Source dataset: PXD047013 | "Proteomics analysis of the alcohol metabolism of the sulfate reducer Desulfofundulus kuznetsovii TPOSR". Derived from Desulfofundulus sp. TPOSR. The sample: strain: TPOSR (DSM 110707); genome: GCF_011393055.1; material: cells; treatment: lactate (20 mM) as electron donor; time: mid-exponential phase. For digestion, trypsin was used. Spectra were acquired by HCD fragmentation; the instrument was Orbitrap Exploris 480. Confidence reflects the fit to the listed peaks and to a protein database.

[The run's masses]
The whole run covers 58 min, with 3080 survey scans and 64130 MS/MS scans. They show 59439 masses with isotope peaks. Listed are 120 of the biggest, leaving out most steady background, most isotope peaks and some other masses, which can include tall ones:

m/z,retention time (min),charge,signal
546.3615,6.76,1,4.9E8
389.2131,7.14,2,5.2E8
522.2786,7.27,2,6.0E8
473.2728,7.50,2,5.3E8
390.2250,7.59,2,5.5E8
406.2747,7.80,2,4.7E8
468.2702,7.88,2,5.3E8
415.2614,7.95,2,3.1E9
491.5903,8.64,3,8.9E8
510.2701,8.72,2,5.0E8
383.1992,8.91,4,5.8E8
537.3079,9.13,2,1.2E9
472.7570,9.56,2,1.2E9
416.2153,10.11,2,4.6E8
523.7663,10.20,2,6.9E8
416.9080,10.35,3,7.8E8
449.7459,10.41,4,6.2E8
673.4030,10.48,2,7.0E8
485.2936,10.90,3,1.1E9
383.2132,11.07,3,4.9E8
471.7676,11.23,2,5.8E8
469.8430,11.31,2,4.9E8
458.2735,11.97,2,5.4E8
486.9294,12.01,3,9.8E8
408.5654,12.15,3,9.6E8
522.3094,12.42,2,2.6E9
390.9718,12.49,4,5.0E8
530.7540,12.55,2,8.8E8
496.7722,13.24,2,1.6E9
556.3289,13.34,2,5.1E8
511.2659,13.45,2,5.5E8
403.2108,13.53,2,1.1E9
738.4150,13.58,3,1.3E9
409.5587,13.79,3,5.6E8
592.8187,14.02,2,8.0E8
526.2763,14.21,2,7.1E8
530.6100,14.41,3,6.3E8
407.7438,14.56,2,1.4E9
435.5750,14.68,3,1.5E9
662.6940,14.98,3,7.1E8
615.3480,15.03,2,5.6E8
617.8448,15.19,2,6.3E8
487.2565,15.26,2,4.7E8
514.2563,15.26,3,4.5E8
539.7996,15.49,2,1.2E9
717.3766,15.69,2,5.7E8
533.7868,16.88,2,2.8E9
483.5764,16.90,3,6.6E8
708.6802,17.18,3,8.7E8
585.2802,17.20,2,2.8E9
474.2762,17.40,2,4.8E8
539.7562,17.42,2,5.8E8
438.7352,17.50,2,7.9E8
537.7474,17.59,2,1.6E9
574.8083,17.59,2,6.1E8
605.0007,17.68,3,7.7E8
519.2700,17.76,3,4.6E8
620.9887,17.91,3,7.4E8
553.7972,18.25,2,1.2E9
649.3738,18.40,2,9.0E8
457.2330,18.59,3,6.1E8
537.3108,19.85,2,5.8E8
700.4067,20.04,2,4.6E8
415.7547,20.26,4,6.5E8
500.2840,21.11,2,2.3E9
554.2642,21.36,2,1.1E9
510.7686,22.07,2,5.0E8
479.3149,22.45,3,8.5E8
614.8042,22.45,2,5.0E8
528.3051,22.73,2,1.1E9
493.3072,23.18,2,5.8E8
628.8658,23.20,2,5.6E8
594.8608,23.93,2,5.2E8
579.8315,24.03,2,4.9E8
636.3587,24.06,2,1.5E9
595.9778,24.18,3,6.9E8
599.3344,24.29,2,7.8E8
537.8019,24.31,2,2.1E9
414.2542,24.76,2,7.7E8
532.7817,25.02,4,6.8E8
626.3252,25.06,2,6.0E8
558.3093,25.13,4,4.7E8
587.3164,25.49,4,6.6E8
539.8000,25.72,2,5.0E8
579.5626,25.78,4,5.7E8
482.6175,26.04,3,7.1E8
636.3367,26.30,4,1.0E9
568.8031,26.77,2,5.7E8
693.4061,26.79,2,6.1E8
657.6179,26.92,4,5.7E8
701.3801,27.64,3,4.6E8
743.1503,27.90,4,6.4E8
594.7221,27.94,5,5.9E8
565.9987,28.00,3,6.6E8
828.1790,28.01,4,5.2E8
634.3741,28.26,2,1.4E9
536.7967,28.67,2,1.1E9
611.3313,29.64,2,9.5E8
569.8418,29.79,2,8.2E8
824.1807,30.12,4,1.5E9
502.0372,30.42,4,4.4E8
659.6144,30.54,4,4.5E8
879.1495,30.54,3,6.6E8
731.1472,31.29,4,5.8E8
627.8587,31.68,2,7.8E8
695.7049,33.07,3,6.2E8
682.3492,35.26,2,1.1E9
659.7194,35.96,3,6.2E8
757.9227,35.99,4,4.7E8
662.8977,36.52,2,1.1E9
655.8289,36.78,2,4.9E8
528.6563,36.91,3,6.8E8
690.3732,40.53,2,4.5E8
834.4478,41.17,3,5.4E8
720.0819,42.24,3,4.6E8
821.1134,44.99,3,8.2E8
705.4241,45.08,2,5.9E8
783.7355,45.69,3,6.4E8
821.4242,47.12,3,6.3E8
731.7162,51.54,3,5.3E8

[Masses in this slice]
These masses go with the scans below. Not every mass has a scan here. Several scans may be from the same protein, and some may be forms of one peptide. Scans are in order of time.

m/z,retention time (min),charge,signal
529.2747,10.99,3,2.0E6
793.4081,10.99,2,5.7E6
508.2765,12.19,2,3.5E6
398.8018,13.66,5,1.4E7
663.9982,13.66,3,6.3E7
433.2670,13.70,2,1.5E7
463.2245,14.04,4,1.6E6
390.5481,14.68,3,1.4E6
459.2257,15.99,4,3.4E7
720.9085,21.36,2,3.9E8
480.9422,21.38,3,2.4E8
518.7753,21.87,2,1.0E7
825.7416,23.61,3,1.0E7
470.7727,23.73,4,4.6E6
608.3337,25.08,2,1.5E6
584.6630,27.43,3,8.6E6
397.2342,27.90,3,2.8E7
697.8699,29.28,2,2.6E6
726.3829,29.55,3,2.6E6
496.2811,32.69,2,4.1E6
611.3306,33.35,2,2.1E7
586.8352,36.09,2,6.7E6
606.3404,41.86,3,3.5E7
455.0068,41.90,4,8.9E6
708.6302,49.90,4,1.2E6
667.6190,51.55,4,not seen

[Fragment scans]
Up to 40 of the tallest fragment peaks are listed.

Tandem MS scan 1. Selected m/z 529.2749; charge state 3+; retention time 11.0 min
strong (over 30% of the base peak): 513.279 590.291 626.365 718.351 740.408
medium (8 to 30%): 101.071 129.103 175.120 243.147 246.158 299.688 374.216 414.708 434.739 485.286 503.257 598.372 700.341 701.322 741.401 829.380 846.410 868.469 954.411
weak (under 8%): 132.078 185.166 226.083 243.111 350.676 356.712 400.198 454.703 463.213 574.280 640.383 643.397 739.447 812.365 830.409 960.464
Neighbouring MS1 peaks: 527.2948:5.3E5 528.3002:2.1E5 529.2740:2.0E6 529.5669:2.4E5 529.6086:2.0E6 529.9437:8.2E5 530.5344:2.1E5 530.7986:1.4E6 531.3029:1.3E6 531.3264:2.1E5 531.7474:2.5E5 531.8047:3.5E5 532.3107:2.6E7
Call: GREGIINQQSEQAR
Posterior probability: 99%
Protein: Nuclease SbcCD subunit C (SAMN02745219_01960, A0A1M6HAC5, Desulfofundulus thermosubterraneus)
Explained peaks: 101.071 immonium Q, 175.120 y1, 243.111 int. NQ, 246.158 y2, 350.676 y6-H2O²⁺, 374.216 y3, 400.198 b4, 414.708 y7-H2O²⁺, 434.739 b8²⁺, 485.286 a5, 503.257 y4, 513.279 b5, 590.291 y5, 598.372 a6, 626.365 b6, 700.341 y6-H2O, 701.322 y6-NH3, 718.351 y6, 740.408 b7, 829.380 y7-NH3, 846.410 y7, 868.469 b8

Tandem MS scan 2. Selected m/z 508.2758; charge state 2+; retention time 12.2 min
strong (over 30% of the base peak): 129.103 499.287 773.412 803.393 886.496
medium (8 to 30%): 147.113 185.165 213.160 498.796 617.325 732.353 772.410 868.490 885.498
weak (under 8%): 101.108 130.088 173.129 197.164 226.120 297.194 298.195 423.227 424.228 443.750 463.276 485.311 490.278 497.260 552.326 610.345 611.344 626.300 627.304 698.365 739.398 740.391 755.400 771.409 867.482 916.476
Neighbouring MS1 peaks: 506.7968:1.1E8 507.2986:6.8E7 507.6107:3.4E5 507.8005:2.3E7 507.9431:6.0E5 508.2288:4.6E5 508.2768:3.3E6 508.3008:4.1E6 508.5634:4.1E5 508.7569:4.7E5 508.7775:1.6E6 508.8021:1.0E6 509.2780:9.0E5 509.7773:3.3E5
Call: VLADGADQVK
Posterior probability: 99%
Protein: Nuclease SbcCD subunit C (SAMN02745219_01960, A0A1M6HAC5, Desulfofundulus thermosubterraneus)
Explained peaks: 101.108 immonium K, 129.103 y1-H2O, 130.088 y1-NH3, 147.113 y1, 185.165 a2, 213.160 b2, 617.325 y6, 732.353 y7, 803.393 y8, 916.476 y9

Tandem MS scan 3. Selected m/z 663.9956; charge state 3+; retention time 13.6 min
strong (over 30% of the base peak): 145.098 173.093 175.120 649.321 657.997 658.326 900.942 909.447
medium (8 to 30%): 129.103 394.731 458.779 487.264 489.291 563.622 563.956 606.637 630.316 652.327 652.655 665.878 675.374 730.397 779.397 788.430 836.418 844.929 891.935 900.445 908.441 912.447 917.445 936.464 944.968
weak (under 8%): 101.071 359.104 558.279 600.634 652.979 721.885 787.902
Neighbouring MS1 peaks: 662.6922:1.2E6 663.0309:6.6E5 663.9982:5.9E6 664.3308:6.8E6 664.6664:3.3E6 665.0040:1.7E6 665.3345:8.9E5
Call: TAENDEEREKLWSARR
Posterior probability: 90%
Protein: Glycolate oxidase (SAMN02745219_02946, A0A1M6KQQ4, Desulfofundulus thermosubterraneus)
Explained peaks: 145.098 a2, 173.093 b2, 175.120 y1, 394.731 y6²⁺, 458.779 y7²⁺, 489.291 y4, 563.622 y13³⁺, 563.956 y13³⁺ M+1, 606.637 y14³⁺, 630.316 y15³⁺, 657.997 precursor-H2O³⁺, 658.326 precursor-NH3³⁺, 665.878 y10²⁺, 675.374 y5, 721.885 y11-NH3²⁺, 730.397 y11²⁺, 779.397 y12-NH3²⁺, 787.902 y12²⁺, 836.418 y13-NH3²⁺, 844.929 y13²⁺, 900.445 y14-H2O²⁺, 900.942 y14-NH3²⁺, 908.441 b15²⁺, 909.447 y14²⁺, 936.464 y15-NH3²⁺, 944.968 y15²⁺

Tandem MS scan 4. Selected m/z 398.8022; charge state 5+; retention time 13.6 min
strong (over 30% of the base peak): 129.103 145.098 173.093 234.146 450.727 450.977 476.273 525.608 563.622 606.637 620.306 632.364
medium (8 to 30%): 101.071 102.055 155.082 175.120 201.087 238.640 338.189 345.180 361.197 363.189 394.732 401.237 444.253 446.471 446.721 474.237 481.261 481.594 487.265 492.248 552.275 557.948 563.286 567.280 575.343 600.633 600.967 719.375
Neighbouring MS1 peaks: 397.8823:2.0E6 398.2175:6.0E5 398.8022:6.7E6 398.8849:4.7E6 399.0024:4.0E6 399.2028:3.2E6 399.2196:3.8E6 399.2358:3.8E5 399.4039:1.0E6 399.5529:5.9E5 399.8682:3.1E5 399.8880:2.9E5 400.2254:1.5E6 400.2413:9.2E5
Same neutral mass as scan 3, in a different charge state and at about the same time. Recurring here: scan 3's b2, y1, y6²⁺, y13³⁺ and y14³⁺.
Call: TAENDEEREKLWSARR
Posterior probability: 99%
Protein: Glycolate oxidase (SAMN02745219_02946, A0A1M6KQQ4, Desulfofundulus thermosubterraneus)
Explained peaks: 102.055 immonium E, 145.098 a2, 155.082 b2-H2O, 173.093 b2, 175.120 y1, 338.189 y5²⁺, 394.732 y6²⁺, 401.237 y9³⁺, 444.253 y10³⁺, 487.265 y11³⁺, 525.608 y12³⁺, 563.622 y13³⁺, 606.637 y14³⁺
Probable second peptide in the scan: KFESAGVIESK, charge 3, m/z 398.89; its peaks: 234.146 y2, 363.189 y3, 476.273 y4, 492.248 b4, 563.286 b5, 575.343 y5, 620.306 b6, 632.364 y6, 719.375 b7

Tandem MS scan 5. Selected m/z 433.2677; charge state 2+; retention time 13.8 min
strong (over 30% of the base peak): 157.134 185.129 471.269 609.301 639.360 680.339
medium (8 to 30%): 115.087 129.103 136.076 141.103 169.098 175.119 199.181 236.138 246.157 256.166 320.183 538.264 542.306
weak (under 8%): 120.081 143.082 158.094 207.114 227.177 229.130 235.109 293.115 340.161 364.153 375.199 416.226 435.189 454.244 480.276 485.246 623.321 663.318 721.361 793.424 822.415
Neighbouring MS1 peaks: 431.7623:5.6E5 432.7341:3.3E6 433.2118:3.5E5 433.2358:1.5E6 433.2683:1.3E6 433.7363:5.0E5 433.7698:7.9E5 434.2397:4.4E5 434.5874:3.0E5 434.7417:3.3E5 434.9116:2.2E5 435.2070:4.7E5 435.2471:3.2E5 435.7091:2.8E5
Call: LIPAPQAR
Posterior probability: 99%
Protein: Glycolate oxidase (SAMN02745219_02946, A0A1M6KQQ4, Desulfofundulus thermosubterraneus)
Explained peaks: 158.094 y1-NH3, 175.119 y1, 199.181 a2, 227.177 b2, 229.130 y2-NH3, 236.138 y4²⁺, 246.157 y2, 320.183 y6²⁺, 454.244 y4-NH3, 471.269 y4, 542.306 y5, 639.360 y6

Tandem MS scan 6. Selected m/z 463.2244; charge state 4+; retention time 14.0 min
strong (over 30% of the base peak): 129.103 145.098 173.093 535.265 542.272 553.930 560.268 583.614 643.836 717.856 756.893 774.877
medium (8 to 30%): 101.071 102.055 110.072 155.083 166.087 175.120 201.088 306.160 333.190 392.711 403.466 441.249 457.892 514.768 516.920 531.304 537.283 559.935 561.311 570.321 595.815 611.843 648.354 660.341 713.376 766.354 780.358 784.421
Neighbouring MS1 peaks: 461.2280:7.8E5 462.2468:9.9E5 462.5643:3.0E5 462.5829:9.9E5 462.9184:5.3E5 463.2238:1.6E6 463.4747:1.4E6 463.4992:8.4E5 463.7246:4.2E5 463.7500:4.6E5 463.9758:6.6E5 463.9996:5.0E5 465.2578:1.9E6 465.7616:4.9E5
Compared with scan 3, this peptide measures about 140.10 Da lighter. The peaks in common include that scan's b2 and y1. Shifted by that mass, divided by the ion's charge: that scan's y5 to 535.265 (y4 here), y10²⁺ to 595.815 (y9²⁺ here), y11²⁺ to 660.341 (y10²⁺ here), y12²⁺ to 717.856 (y11²⁺ here), y13²⁺ to 774.877 (y12²⁺ here).
Call: TAENDEEREKLW[Oxidation]SAR
Posterior probability: 90%
Protein: Glycolate oxidase (SAMN02745219_02946, A0A1M6KQQ4, Desulfofundulus thermosubterraneus)
Explained peaks: 102.055 immonium E, 145.098 a2, 155.083 b2-H2O, 173.093 b2, 175.120 y1, 201.088 int. AE, 333.190 y3, 516.920 y12³⁺, 531.304 y8²⁺, 535.265 y4, 559.935 y13³⁺, 560.268 y13³⁺ M+1, 583.614 y14³⁺, 595.815 y9²⁺, 648.354 y5, 660.341 y10²⁺, 717.856 y11²⁺, 774.877 y12²⁺

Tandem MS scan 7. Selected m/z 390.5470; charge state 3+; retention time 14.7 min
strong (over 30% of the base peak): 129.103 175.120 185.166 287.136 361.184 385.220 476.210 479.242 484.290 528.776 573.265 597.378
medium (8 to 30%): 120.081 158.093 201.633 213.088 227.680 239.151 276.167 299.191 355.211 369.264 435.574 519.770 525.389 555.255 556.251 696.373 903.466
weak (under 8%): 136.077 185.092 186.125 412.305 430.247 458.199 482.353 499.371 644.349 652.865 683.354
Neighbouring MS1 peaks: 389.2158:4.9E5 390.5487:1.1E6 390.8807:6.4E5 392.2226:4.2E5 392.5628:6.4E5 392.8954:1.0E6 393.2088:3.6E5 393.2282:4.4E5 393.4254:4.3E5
Call: LVRIDPDGER
Posterior probability: 99%
Protein: Nuclease SbcCD subunit C (SAMN02745219_01960, A0A1M6HAC5, Desulfofundulus thermosubterraneus)
Explained peaks: 158.093 y1-NH3, 175.120 y1, 185.092 int. DP-CO, 185.166 a2, 213.088 int. DP, 287.136 y5²⁺, 299.191 b5²⁺, 361.184 y3, 369.264 b3, 385.220 int. RID, 458.199 y4-H2O, 476.210 y4, 479.242 y8²⁺, 482.353 b4, 484.290 int. VRID, 519.770 y9-H2O²⁺, 528.776 y9²⁺, 555.255 y5-H2O, 573.265 y5, 597.378 b5

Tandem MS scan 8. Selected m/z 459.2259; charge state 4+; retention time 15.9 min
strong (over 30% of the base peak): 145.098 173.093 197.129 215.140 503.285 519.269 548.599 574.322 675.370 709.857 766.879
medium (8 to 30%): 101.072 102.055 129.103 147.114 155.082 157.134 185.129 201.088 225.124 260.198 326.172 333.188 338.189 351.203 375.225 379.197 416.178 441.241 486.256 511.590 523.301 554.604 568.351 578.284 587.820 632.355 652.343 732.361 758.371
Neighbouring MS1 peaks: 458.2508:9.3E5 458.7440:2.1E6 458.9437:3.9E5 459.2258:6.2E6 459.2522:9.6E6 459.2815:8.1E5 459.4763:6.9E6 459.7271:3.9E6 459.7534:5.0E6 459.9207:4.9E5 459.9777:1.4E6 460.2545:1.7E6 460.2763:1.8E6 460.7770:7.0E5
Compared with scan 6, this peptide measures about 15.99 Da lighter. Recurring here: that scan's b2 and y3. Shifted by that mass, divided by the ion's charge: scan 6's y4 to 519.269, y5 to 632.355, y8²⁺ to 523.301, y9²⁺ to 587.820, y10²⁺ to 652.343.
Call: TAENDEEREKLWSAR
Posterior probability: 99%
Protein: Glycolate oxidase (SAMN02745219_02946, A0A1M6KQQ4, Desulfofundulus thermosubterraneus)
Explained peaks: 102.055 immonium E, 145.098 a2, 155.082 b2-H2O, 173.093 b2, 201.088 int. AE, 333.188 y3, 416.178 b4, 511.590 y12³⁺, 519.269 y4, 523.301 y8²⁺, 554.604 y13³⁺, 578.284 y14³⁺, 587.820 y9²⁺, 632.355 y5, 652.343 y10²⁺, 709.857 y11²⁺, 758.371 y12-NH3²⁺, 766.879 y12²⁺
Probable second peptide in the scan: ELTAQDLK, charge 2, m/z 459.25; its peaks: 147.114 y1, 260.198 y2, 375.225 y3, 503.285 y4, 574.322 y5, 675.370 y6

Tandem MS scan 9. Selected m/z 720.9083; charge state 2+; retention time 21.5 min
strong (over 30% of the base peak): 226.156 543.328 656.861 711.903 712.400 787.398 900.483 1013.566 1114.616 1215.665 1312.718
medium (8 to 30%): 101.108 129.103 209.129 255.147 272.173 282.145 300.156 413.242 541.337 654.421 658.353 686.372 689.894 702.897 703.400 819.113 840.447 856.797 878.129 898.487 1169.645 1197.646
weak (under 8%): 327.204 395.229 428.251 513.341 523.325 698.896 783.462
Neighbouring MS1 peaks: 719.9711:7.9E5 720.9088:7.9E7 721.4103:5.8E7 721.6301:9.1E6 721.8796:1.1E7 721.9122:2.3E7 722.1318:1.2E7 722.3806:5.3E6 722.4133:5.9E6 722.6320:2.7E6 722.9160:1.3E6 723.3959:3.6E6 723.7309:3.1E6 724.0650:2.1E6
Call: KPTTILEDATVPR
Posterior probability: 99%
Protein: Glycolate oxidase (SAMN02745219_02946, A0A1M6KQQ4, Desulfofundulus thermosubterraneus)
Explained peaks: 101.108 a1, 209.129 b2-NH3, 226.156 b2, 255.147 y2-NH3, 272.173 y2, 282.145 int. PTT-H2O, 300.156 int. PTT, 327.204 b3, 413.242 int. PTTI, 428.251 b4, 513.341 a5, 523.325 b5-H2O, 541.337 b5, 543.328 y5, 654.421 b6, 656.861 y12²⁺, 658.353 y6, 711.903 precursor-H2O²⁺, 712.400 precursor-NH3²⁺, 783.462 b7, 787.398 y7, 898.487 b8, 900.483 y8, 1013.566 y9, 1114.616 y10, 1169.645 b11, 1197.646 y11-H2O, 1215.665 y11, 1312.718 y12

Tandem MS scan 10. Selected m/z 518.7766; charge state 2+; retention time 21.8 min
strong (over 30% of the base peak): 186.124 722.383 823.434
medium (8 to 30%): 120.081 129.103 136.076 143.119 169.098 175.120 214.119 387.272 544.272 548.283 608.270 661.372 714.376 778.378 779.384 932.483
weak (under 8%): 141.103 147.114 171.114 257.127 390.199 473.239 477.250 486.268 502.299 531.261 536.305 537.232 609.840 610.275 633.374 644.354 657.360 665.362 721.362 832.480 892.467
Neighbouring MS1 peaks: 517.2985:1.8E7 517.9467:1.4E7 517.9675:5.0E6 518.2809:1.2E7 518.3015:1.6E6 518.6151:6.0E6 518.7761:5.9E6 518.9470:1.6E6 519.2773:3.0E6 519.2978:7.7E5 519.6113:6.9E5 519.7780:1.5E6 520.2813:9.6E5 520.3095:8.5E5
Call: NVTGYDLVR
Posterior probability: 99%
Protein: Glycolate oxidase (SAMN02745219_02946, A0A1M6KQQ4, Desulfofundulus thermosubterraneus)
Explained peaks: 136.076 immonium Y, 175.120 y1, 186.124 a2, 214.119 b2, 387.272 y3, 502.299 y4, 665.362 y5, 722.383 y6, 823.434 y7
Probable second peptide in the scan: KYNAAIIGLAM[Oxidation]NEK, charge 3, m/z 517.95; its peaks: 147.114 y1, 390.199 y3, 477.250 b4, 537.232 y4, 548.283 b5, 608.270 y5, 661.372 b6, 721.362 y6, 778.378 y7

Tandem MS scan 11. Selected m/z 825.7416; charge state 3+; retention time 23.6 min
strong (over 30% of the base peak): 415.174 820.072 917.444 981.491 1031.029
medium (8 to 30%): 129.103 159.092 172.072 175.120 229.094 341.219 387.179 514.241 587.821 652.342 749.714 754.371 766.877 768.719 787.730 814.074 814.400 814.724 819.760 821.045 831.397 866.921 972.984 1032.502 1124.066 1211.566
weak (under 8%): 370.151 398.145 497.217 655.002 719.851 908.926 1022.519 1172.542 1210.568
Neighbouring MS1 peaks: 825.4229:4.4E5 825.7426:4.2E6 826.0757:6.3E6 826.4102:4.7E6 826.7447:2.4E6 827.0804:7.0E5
Relative to scan 8, the neutral mass is about 641.33 Da heavier. Recurring here: scan 8's y9²⁺, y10²⁺ and y12²⁺.
Call: NGGWVKTAENDEEREKLWSAR
Posterior probability: 99%
Protein: Glycolate oxidase (SAMN02745219_02946, A0A1M6KQQ4, Desulfofundulus thermosubterraneus)
Explained peaks: 159.092 immonium W, 172.072 b2, 175.120 y1, 229.094 b3, 387.179 a4, 398.145 b4-NH3, 415.174 b4, 497.217 b5-NH3, 514.241 b5, 587.821 y9²⁺, 652.342 y10²⁺, 749.714 y18³⁺, 766.877 y12²⁺, 768.719 y19³⁺, 787.730 y20³⁺, 820.072 precursor-NH3³⁺, 831.397 y13²⁺, 866.921 y14²⁺, 908.926 y15-NH3²⁺, 917.444 y15²⁺, 972.984 y16-NH3²⁺, 981.491 y16²⁺, 1022.519 y17-NH3²⁺, 1031.029 y17²⁺, 1124.066 y18²⁺, 1172.542 b11

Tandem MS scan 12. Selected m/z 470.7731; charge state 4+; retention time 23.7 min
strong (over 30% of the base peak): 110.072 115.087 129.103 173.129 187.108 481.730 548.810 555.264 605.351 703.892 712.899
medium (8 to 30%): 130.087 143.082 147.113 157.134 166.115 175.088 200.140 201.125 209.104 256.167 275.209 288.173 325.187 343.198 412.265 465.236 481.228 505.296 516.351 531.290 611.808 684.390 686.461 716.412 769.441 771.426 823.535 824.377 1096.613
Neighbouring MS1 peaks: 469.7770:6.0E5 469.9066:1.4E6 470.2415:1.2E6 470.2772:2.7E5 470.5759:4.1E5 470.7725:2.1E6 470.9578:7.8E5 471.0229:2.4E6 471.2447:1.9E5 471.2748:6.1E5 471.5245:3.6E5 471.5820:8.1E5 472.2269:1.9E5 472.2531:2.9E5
Call: AALSLGGTLSGEHGIGIAKK
Posterior probability: 99%
Protein: Glycolate oxidase (SAMN02745219_02946, A0A1M6KQQ4, Desulfofundulus thermosubterraneus)
Explained peaks: 110.072 immonium H, 115.087 a2, 129.103 y1-H2O, 130.087 y1-NH3, 143.082 b2, 147.113 y1, 173.129 int. LS-CO, 200.140 int. AK, 201.125 int. LS, 256.167 b3, 275.209 y2, 325.187 b4-H2O, 343.198 b4, 412.265 y8²⁺, 505.296 y10²⁺, 516.351 y5, 548.810 y11²⁺, 605.351 y12²⁺, 684.390 y14²⁺, 686.461 y7, 703.892 y15-H2O²⁺, 712.899 y15²⁺, 769.441 y16²⁺, 1096.613 y11

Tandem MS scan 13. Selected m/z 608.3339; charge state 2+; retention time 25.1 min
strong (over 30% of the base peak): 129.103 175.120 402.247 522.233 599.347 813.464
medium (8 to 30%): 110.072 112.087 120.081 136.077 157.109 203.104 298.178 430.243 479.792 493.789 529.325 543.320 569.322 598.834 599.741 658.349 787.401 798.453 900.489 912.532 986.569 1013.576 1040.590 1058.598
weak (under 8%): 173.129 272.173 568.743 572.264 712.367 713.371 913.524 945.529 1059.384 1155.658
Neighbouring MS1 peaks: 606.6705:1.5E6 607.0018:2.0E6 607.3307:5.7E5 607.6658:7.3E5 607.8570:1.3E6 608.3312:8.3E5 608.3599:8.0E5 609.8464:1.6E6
Compared with scan 9, the neutral mass is about 225.15 Da lighter. The peaks in common include that scan's y2, y5, y6, y7, y8 and y9. Moved by the same mass: that scan's b4 to 203.104 (b2 here).
Call: TTILEDATVPR
Posterior probability: 99%
Protein: Glycolate oxidase (SAMN02745219_02946, A0A1M6KQQ4, Desulfofundulus thermosubterraneus)
Explained peaks: 112.087 immonium R-NH3, 157.109 y1-H2O, 175.120 y1, 203.104 b2, 272.173 y2, 298.178 b3-H2O, 543.320 y5, 658.349 y6, 787.401 y7, 900.489 y8, 1013.576 y9

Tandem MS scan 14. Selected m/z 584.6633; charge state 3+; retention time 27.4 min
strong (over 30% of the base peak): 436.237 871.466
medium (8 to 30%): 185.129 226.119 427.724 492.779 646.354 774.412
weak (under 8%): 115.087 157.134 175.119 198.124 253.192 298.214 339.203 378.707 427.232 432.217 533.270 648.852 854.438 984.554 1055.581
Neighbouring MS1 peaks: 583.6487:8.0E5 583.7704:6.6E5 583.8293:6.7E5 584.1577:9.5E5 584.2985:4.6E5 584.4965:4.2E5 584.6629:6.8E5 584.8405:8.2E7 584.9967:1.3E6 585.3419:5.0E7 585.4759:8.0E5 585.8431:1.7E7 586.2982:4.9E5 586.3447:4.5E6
Call: AALSLGGTLSGEHGIGIAK
Posterior probability: 60%
Protein: Glycolate oxidase (SAMN02745219_02946, A0A1M6KQQ4, Desulfofundulus thermosubterraneus), if the peptide is right
Explained peaks: 115.087 a2, 648.852 y14²⁺
Probable second peptide in the scan: LAIPQLTQER, charge 2, m/z 584.84; its peaks: 175.119 y1, 185.129 b2, 298.214 b3, 432.217 y3, 533.270 y4, 646.354 y5, 774.412 y6, 871.466 y7, 984.554 y8, 1055.581 y9

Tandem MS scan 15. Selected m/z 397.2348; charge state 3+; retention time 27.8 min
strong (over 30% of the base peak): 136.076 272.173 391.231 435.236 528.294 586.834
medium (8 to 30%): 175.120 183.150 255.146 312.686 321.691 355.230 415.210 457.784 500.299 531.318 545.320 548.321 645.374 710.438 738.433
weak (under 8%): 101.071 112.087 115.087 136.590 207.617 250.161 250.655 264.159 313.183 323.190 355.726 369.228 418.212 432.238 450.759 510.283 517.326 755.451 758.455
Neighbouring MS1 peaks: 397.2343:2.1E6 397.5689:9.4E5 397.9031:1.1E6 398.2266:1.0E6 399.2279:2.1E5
Call: QFRLPIYPR
Posterior probability: 99%
Protein: Glycolate oxidase (SAMN02745219_02946, A0A1M6KQQ4, Desulfofundulus thermosubterraneus)
Explained peaks: 101.071 a1, 112.087 immonium R-NH3, 136.076 immonium Y, 136.590 y2²⁺, 175.120 y1, 207.617 b3-H2O²⁺, 255.146 y2-NH3, 264.159 b4-H2O²⁺, 272.173 y2, 312.686 b5-H2O²⁺, 321.691 b5²⁺, 323.190 y5²⁺, 369.228 b6-H2O²⁺, 391.231 precursor-H2O³⁺, 415.210 b3-NH3, 418.212 y3-NH3, 432.238 b3, 435.236 y3, 450.759 b7-H2O²⁺, 457.784 y7²⁺, 517.326 a4, 528.294 b4-NH3, 531.318 y8²⁺, 545.320 b4, 548.321 y4, 645.374 y5, 738.433 b6-NH3, 758.455 y6

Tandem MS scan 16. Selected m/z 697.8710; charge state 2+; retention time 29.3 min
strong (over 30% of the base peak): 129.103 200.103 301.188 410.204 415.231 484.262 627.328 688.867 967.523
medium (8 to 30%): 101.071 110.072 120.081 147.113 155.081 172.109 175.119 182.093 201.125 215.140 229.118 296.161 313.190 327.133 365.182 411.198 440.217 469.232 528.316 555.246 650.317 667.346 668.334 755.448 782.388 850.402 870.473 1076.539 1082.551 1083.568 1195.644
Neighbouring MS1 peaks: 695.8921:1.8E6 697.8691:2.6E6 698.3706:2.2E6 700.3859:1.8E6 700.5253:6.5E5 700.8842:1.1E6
Call: QALDPDNLLNPGK
Posterior probability: 99%
Protein: Glycolate oxidase (SAMN02745219_02946, A0A1M6KQQ4, Desulfofundulus thermosubterraneus)
Explained peaks: 101.071 a1, 129.103 y1-H2O, 147.113 y1, 155.081 int. PG, 172.109 a2, 182.093 b2-H2O, 200.103 b2, 201.125 int. LD-CO, 229.118 int. LD, 296.161 b3-NH3, 301.188 y3, 313.190 b3, 327.133 int. PDN, 410.204 b4-H2O, 415.231 y4, 440.217 int. PDNL, 484.262 y9²⁺, 528.316 y5, 667.346 int. PDNLLN, 688.867 precursor-H2O²⁺, 755.448 y7, 850.402 b8-NH3, 870.473 y8, 967.523 y9, 1076.539 b10-H2O, 1082.551 y10, 1195.644 y11

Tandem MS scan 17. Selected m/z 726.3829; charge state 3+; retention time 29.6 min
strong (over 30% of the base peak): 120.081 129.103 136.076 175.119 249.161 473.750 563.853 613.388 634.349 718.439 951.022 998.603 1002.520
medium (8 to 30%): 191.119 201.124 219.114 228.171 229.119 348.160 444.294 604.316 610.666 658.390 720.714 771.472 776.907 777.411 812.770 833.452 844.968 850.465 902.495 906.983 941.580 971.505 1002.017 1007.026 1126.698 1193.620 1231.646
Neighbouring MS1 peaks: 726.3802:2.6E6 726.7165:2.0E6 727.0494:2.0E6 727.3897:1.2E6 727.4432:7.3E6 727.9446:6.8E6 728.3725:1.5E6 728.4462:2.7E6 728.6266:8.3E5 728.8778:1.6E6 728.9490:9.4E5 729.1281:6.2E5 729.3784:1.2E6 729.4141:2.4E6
Call: FAEFLALRPADRNQMLER
Posterior probability: 60%
Protein: Nuclease SbcCD subunit C (SAMN02745219_01960, A0A1M6HAC5, Desulfofundulus thermosubterraneus), if the peptide is right
Explained peaks: 120.081 immonium F, 175.119 y1, 191.119 a2, 219.114 b2, 348.160 b3, 473.750 y7²⁺, 610.666 y15³⁺, 720.714 precursor-NH3³⁺, 776.907 y13-NH3²⁺, 777.411 y13-NH3²⁺ M+1, 833.452 y14-NH3²⁺, 906.983 y15-NH3²⁺, 971.505 y16-NH3²⁺, 1002.017 b17²⁺, 1002.520 b17²⁺ M+1, 1007.026 y17-NH3²⁺, 1231.646 b11

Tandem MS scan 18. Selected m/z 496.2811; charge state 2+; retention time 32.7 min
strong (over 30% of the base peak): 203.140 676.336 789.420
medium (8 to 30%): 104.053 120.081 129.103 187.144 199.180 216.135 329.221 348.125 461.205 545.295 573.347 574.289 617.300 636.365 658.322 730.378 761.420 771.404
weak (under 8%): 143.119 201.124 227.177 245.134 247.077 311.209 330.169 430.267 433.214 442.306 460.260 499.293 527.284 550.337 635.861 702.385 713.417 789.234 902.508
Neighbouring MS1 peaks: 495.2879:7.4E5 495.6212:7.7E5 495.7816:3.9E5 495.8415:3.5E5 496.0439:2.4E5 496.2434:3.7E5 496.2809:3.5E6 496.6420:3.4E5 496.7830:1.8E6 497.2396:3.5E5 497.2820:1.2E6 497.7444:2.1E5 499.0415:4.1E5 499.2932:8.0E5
Call: SKITDMLLA
Posterior probability: 99%
Protein: Glycolate oxidase (SAMN02745219_02946, A0A1M6KQQ4, Desulfofundulus thermosubterraneus)
Explained peaks: 104.053 immonium M, 199.180 int. LL-CO, 203.140 y2, 216.135 b2, 227.177 int. LL, 245.134 int. ML, 247.077 int. DM, 311.209 b3-H2O, 329.221 b3, 330.169 int. ITD, 348.125 int. TDM, 430.267 b4, 461.205 int. ITDM, 527.284 b5-H2O, 545.295 b5, 658.322 b6-H2O, 676.336 b6, 761.420 a7, 771.404 b7-H2O, 789.420 b7, 902.508 b8

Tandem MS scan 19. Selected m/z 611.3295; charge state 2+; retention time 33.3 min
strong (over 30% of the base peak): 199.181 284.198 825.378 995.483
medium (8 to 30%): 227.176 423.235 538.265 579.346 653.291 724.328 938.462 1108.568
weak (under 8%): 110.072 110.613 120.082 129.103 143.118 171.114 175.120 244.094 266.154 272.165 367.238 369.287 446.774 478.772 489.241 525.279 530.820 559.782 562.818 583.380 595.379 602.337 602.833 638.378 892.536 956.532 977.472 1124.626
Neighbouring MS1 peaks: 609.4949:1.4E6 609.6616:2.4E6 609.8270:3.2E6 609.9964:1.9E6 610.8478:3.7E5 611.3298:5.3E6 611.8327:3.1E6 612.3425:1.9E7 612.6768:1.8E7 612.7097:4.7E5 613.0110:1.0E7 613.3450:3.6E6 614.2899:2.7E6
Call: LLGLTADDFTR
Posterior probability: 99%
Protein: Nuclease SbcCD subunit C (SAMN02745219_01960, A0A1M6HAC5, Desulfofundulus thermosubterraneus)
Explained peaks: 120.082 immonium F, 143.118 int. LG-CO, 171.114 int. LG, 175.120 y1, 199.181 a2, 227.176 b2, 284.198 b3, 423.235 y3, 489.241 y9-H2O²⁺, 538.265 y4, 653.291 y5, 724.328 y6, 825.378 y7, 938.462 y8, 977.472 y9-H2O, 995.483 y9, 1108.568 y10

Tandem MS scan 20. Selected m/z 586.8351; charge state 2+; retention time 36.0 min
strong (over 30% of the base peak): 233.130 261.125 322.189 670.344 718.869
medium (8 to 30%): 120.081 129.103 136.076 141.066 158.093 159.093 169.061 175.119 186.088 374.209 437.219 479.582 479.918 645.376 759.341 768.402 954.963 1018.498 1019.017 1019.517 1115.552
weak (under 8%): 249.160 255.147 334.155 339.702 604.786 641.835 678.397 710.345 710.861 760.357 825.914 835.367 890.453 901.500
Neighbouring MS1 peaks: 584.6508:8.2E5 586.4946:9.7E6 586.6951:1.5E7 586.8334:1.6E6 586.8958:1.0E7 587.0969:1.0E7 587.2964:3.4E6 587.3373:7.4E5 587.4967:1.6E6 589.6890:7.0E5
Call: [Gln->pyro-Glu]-QFRLPIYPR
Posterior probability: 90%
Protein: Glycolate oxidase (SAMN02745219_02946, A0A1M6KQQ4, Desulfofundulus thermosubterraneus)
Explained peaks: 120.081 immonium F, 136.076 immonium Y, 158.093 y1-NH3, 175.119 y1, 255.147 y2-NH3, 645.376 y5, 901.500 b7

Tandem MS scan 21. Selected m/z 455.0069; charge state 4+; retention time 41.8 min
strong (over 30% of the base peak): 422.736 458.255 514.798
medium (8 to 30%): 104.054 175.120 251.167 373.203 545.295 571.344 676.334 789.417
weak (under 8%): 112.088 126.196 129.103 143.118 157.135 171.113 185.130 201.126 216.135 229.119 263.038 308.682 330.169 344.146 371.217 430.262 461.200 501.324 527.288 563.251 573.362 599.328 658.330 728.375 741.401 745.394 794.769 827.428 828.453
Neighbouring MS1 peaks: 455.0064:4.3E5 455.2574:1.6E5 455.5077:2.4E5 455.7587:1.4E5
Call: unknown

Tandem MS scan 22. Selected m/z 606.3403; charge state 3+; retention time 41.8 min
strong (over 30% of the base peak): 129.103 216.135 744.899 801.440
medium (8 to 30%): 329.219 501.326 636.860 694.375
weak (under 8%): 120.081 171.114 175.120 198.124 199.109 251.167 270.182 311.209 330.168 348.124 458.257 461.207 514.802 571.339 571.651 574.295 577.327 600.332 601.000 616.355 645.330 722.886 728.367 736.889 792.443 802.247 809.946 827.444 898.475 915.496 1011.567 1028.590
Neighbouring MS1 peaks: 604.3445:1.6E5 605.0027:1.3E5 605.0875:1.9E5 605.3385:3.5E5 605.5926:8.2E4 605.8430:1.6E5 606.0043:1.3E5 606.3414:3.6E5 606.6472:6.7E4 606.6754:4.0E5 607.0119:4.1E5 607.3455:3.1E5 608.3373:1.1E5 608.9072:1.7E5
Call: no peptide assigned

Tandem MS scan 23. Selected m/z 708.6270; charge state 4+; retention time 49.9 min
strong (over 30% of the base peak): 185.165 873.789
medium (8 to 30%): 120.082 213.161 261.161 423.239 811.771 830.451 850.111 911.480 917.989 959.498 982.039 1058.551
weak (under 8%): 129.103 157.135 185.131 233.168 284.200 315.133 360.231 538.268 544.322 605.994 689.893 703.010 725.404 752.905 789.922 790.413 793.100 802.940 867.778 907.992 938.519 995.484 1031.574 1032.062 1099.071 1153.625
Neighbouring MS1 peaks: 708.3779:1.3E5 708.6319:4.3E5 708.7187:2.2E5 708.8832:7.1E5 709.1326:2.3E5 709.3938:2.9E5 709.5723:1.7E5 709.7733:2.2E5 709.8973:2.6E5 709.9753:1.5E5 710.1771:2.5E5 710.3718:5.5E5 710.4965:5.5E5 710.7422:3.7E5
Compared with scan 19, the neutral mass is about 1609.83 Da heavier. Recurring here: scan 19's y3, y4 and y9.
Call: VLADGADQVKTEVQRLLGLTADDFTR
Posterior probability: 90%
Protein: Nuclease SbcCD subunit C (SAMN02745219_01960, A0A1M6HAC5, Desulfofundulus thermosubterraneus)
Explained peaks: 120.082 immonium F, 157.135 int. LA-CO, 185.131 int. LA, 185.165 a2, 213.161 b2, 284.200 b3, 315.133 int. ADQ, 423.239 y3, 538.268 y4, 802.940 y14²⁺, 811.771 y22³⁺, 850.111 y23³⁺, 873.789 y24³⁺, 911.480 y25³⁺, 917.989 y16²⁺, 938.519 b18-H2O²⁺, 982.039 y17²⁺, 995.484 y9, 1031.574 y18²⁺

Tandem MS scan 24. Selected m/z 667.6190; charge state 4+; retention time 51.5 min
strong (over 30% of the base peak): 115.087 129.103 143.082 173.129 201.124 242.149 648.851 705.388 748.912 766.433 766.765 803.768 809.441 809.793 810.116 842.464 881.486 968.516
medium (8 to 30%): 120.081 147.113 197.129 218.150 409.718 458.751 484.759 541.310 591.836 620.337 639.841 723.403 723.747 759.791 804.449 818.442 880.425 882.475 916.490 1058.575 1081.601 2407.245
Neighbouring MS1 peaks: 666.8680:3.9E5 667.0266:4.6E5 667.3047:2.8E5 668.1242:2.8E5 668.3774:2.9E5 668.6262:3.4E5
Call: AAVEEIFRAALSLGGTLSGEHGIGIAK
Posterior probability: 99%
Protein: Glycolate oxidase (SAMN02745219_02946, A0A1M6KQQ4, Desulfofundulus thermosubterraneus)
Explained peaks: 115.087 a2, 120.081 immonium F, 129.103 y1-H2O, 143.082 b2, 147.113 y1, 201.124 y2-NH3, 218.150 y2, 242.149 b3, 458.751 b8²⁺, 484.759 y10²⁺, 541.310 y11²⁺, 591.836 y12²⁺, 620.337 y13²⁺, 639.841 y14-H2O²⁺, 648.851 y14²⁺, 705.388 y15²⁺, 723.403 y22³⁺, 748.912 y16²⁺, 766.433 y23³⁺, 766.765 y23³⁺ M+1, 809.441 y24³⁺, 842.464 y25³⁺, 881.486 y9, 916.490 b8, 968.516 y10, 1058.575 b10, 1081.601 y11

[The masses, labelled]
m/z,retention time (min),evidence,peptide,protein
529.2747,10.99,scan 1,GREGIINQQSEQAR,Nuclease SbcCD subunit C (A0A1M6HAC5)
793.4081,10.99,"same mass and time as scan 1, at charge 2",GREGIINQQSEQAR,Nuclease SbcCD subunit C (A0A1M6HAC5)
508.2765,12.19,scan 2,VLADGADQVK,Nuclease SbcCD subunit C (A0A1M6HAC5)
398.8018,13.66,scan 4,TAENDEEREKLWSARR,Glycolate oxidase (A0A1M6KQQ4)
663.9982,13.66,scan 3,TAENDEEREKLWSARR,Glycolate oxidase (A0A1M6KQQ4)
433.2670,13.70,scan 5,LIPAPQAR,Glycolate oxidase (A0A1M6KQQ4)
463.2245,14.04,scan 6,TAENDEEREKLW[Oxidation]SAR,Glycolate oxidase (A0A1M6KQQ4)
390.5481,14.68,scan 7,LVRIDPDGER,Nuclease SbcCD subunit C (A0A1M6HAC5)
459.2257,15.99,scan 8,TAENDEEREKLWSAR,Glycolate oxidase (A0A1M6KQQ4)
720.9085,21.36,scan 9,KPTTILEDATVPR,Glycolate oxidase (A0A1M6KQQ4)
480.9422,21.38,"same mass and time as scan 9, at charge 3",KPTTILEDATVPR,Glycolate oxidase (A0A1M6KQQ4)
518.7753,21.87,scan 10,NVTGYDLVR,Glycolate oxidase (A0A1M6KQQ4)
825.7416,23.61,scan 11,NGGWVKTAENDEEREKLWSAR,Glycolate oxidase (A0A1M6KQQ4)
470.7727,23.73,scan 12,AALSLGGTLSGEHGIGIAKK,Glycolate oxidase (A0A1M6KQQ4)
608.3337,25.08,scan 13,TTILEDATVPR,Glycolate oxidase (A0A1M6KQQ4)
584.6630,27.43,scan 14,AALSLGGTLSGEHGIGIAK (uncertain),"Glycolate oxidase (A0A1M6KQQ4), if the peptide is right"
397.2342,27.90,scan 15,QFRLPIYPR,Glycolate oxidase (A0A1M6KQQ4)
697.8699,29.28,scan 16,QALDPDNLLNPGK,Glycolate oxidase (A0A1M6KQQ4)
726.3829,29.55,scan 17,FAEFLALRPADRNQMLER (uncertain),"Nuclease SbcCD subunit C (A0A1M6HAC5), if the peptide is right"
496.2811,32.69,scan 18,SKITDMLLA,Glycolate oxidase (A0A1M6KQQ4)
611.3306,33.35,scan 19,LLGLTADDFTR,Nuclease SbcCD subunit C (A0A1M6HAC5)
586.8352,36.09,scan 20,[Gln->pyro-Glu]-QFRLPIYPR,Glycolate oxidase (A0A1M6KQQ4)
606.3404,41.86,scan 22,no label,-
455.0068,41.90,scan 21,no label,-
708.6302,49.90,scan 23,VLADGADQVKTEVQRLLGLTADDFTR,Nuclease SbcCD subunit C (A0A1M6HAC5)
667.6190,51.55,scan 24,AAVEEIFRAALSLGGTLSGEHGIGIAK,Glycolate oxidase (A0A1M6KQQ4)

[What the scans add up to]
- Scans 1, 2, 7, 19 and 23: 5 peptides of Nuclease SbcCD subunit C (SAMN02745219_01960, A0A1M6HAC5, Desulfofundulus thermosubterraneus). These scans cover residues 62-75 and 112-147 of its 1206 residues. Scan 17 may belong here too.
- Scans 3, 4, 5, 6, 8, 9, 10, 11, 12, 13, 15, 16, 18, 20 and 24: 12 peptides of Glycolate oxidase (SAMN02745219_02946, A0A1M6KQQ4, Desulfofundulus thermosubterraneus). These scans cover residues 63-71, 187-195, 214-221, 303-324, 334-355, 397-424 and 444-456 of its 461 residues. Scan 14 may belong here too.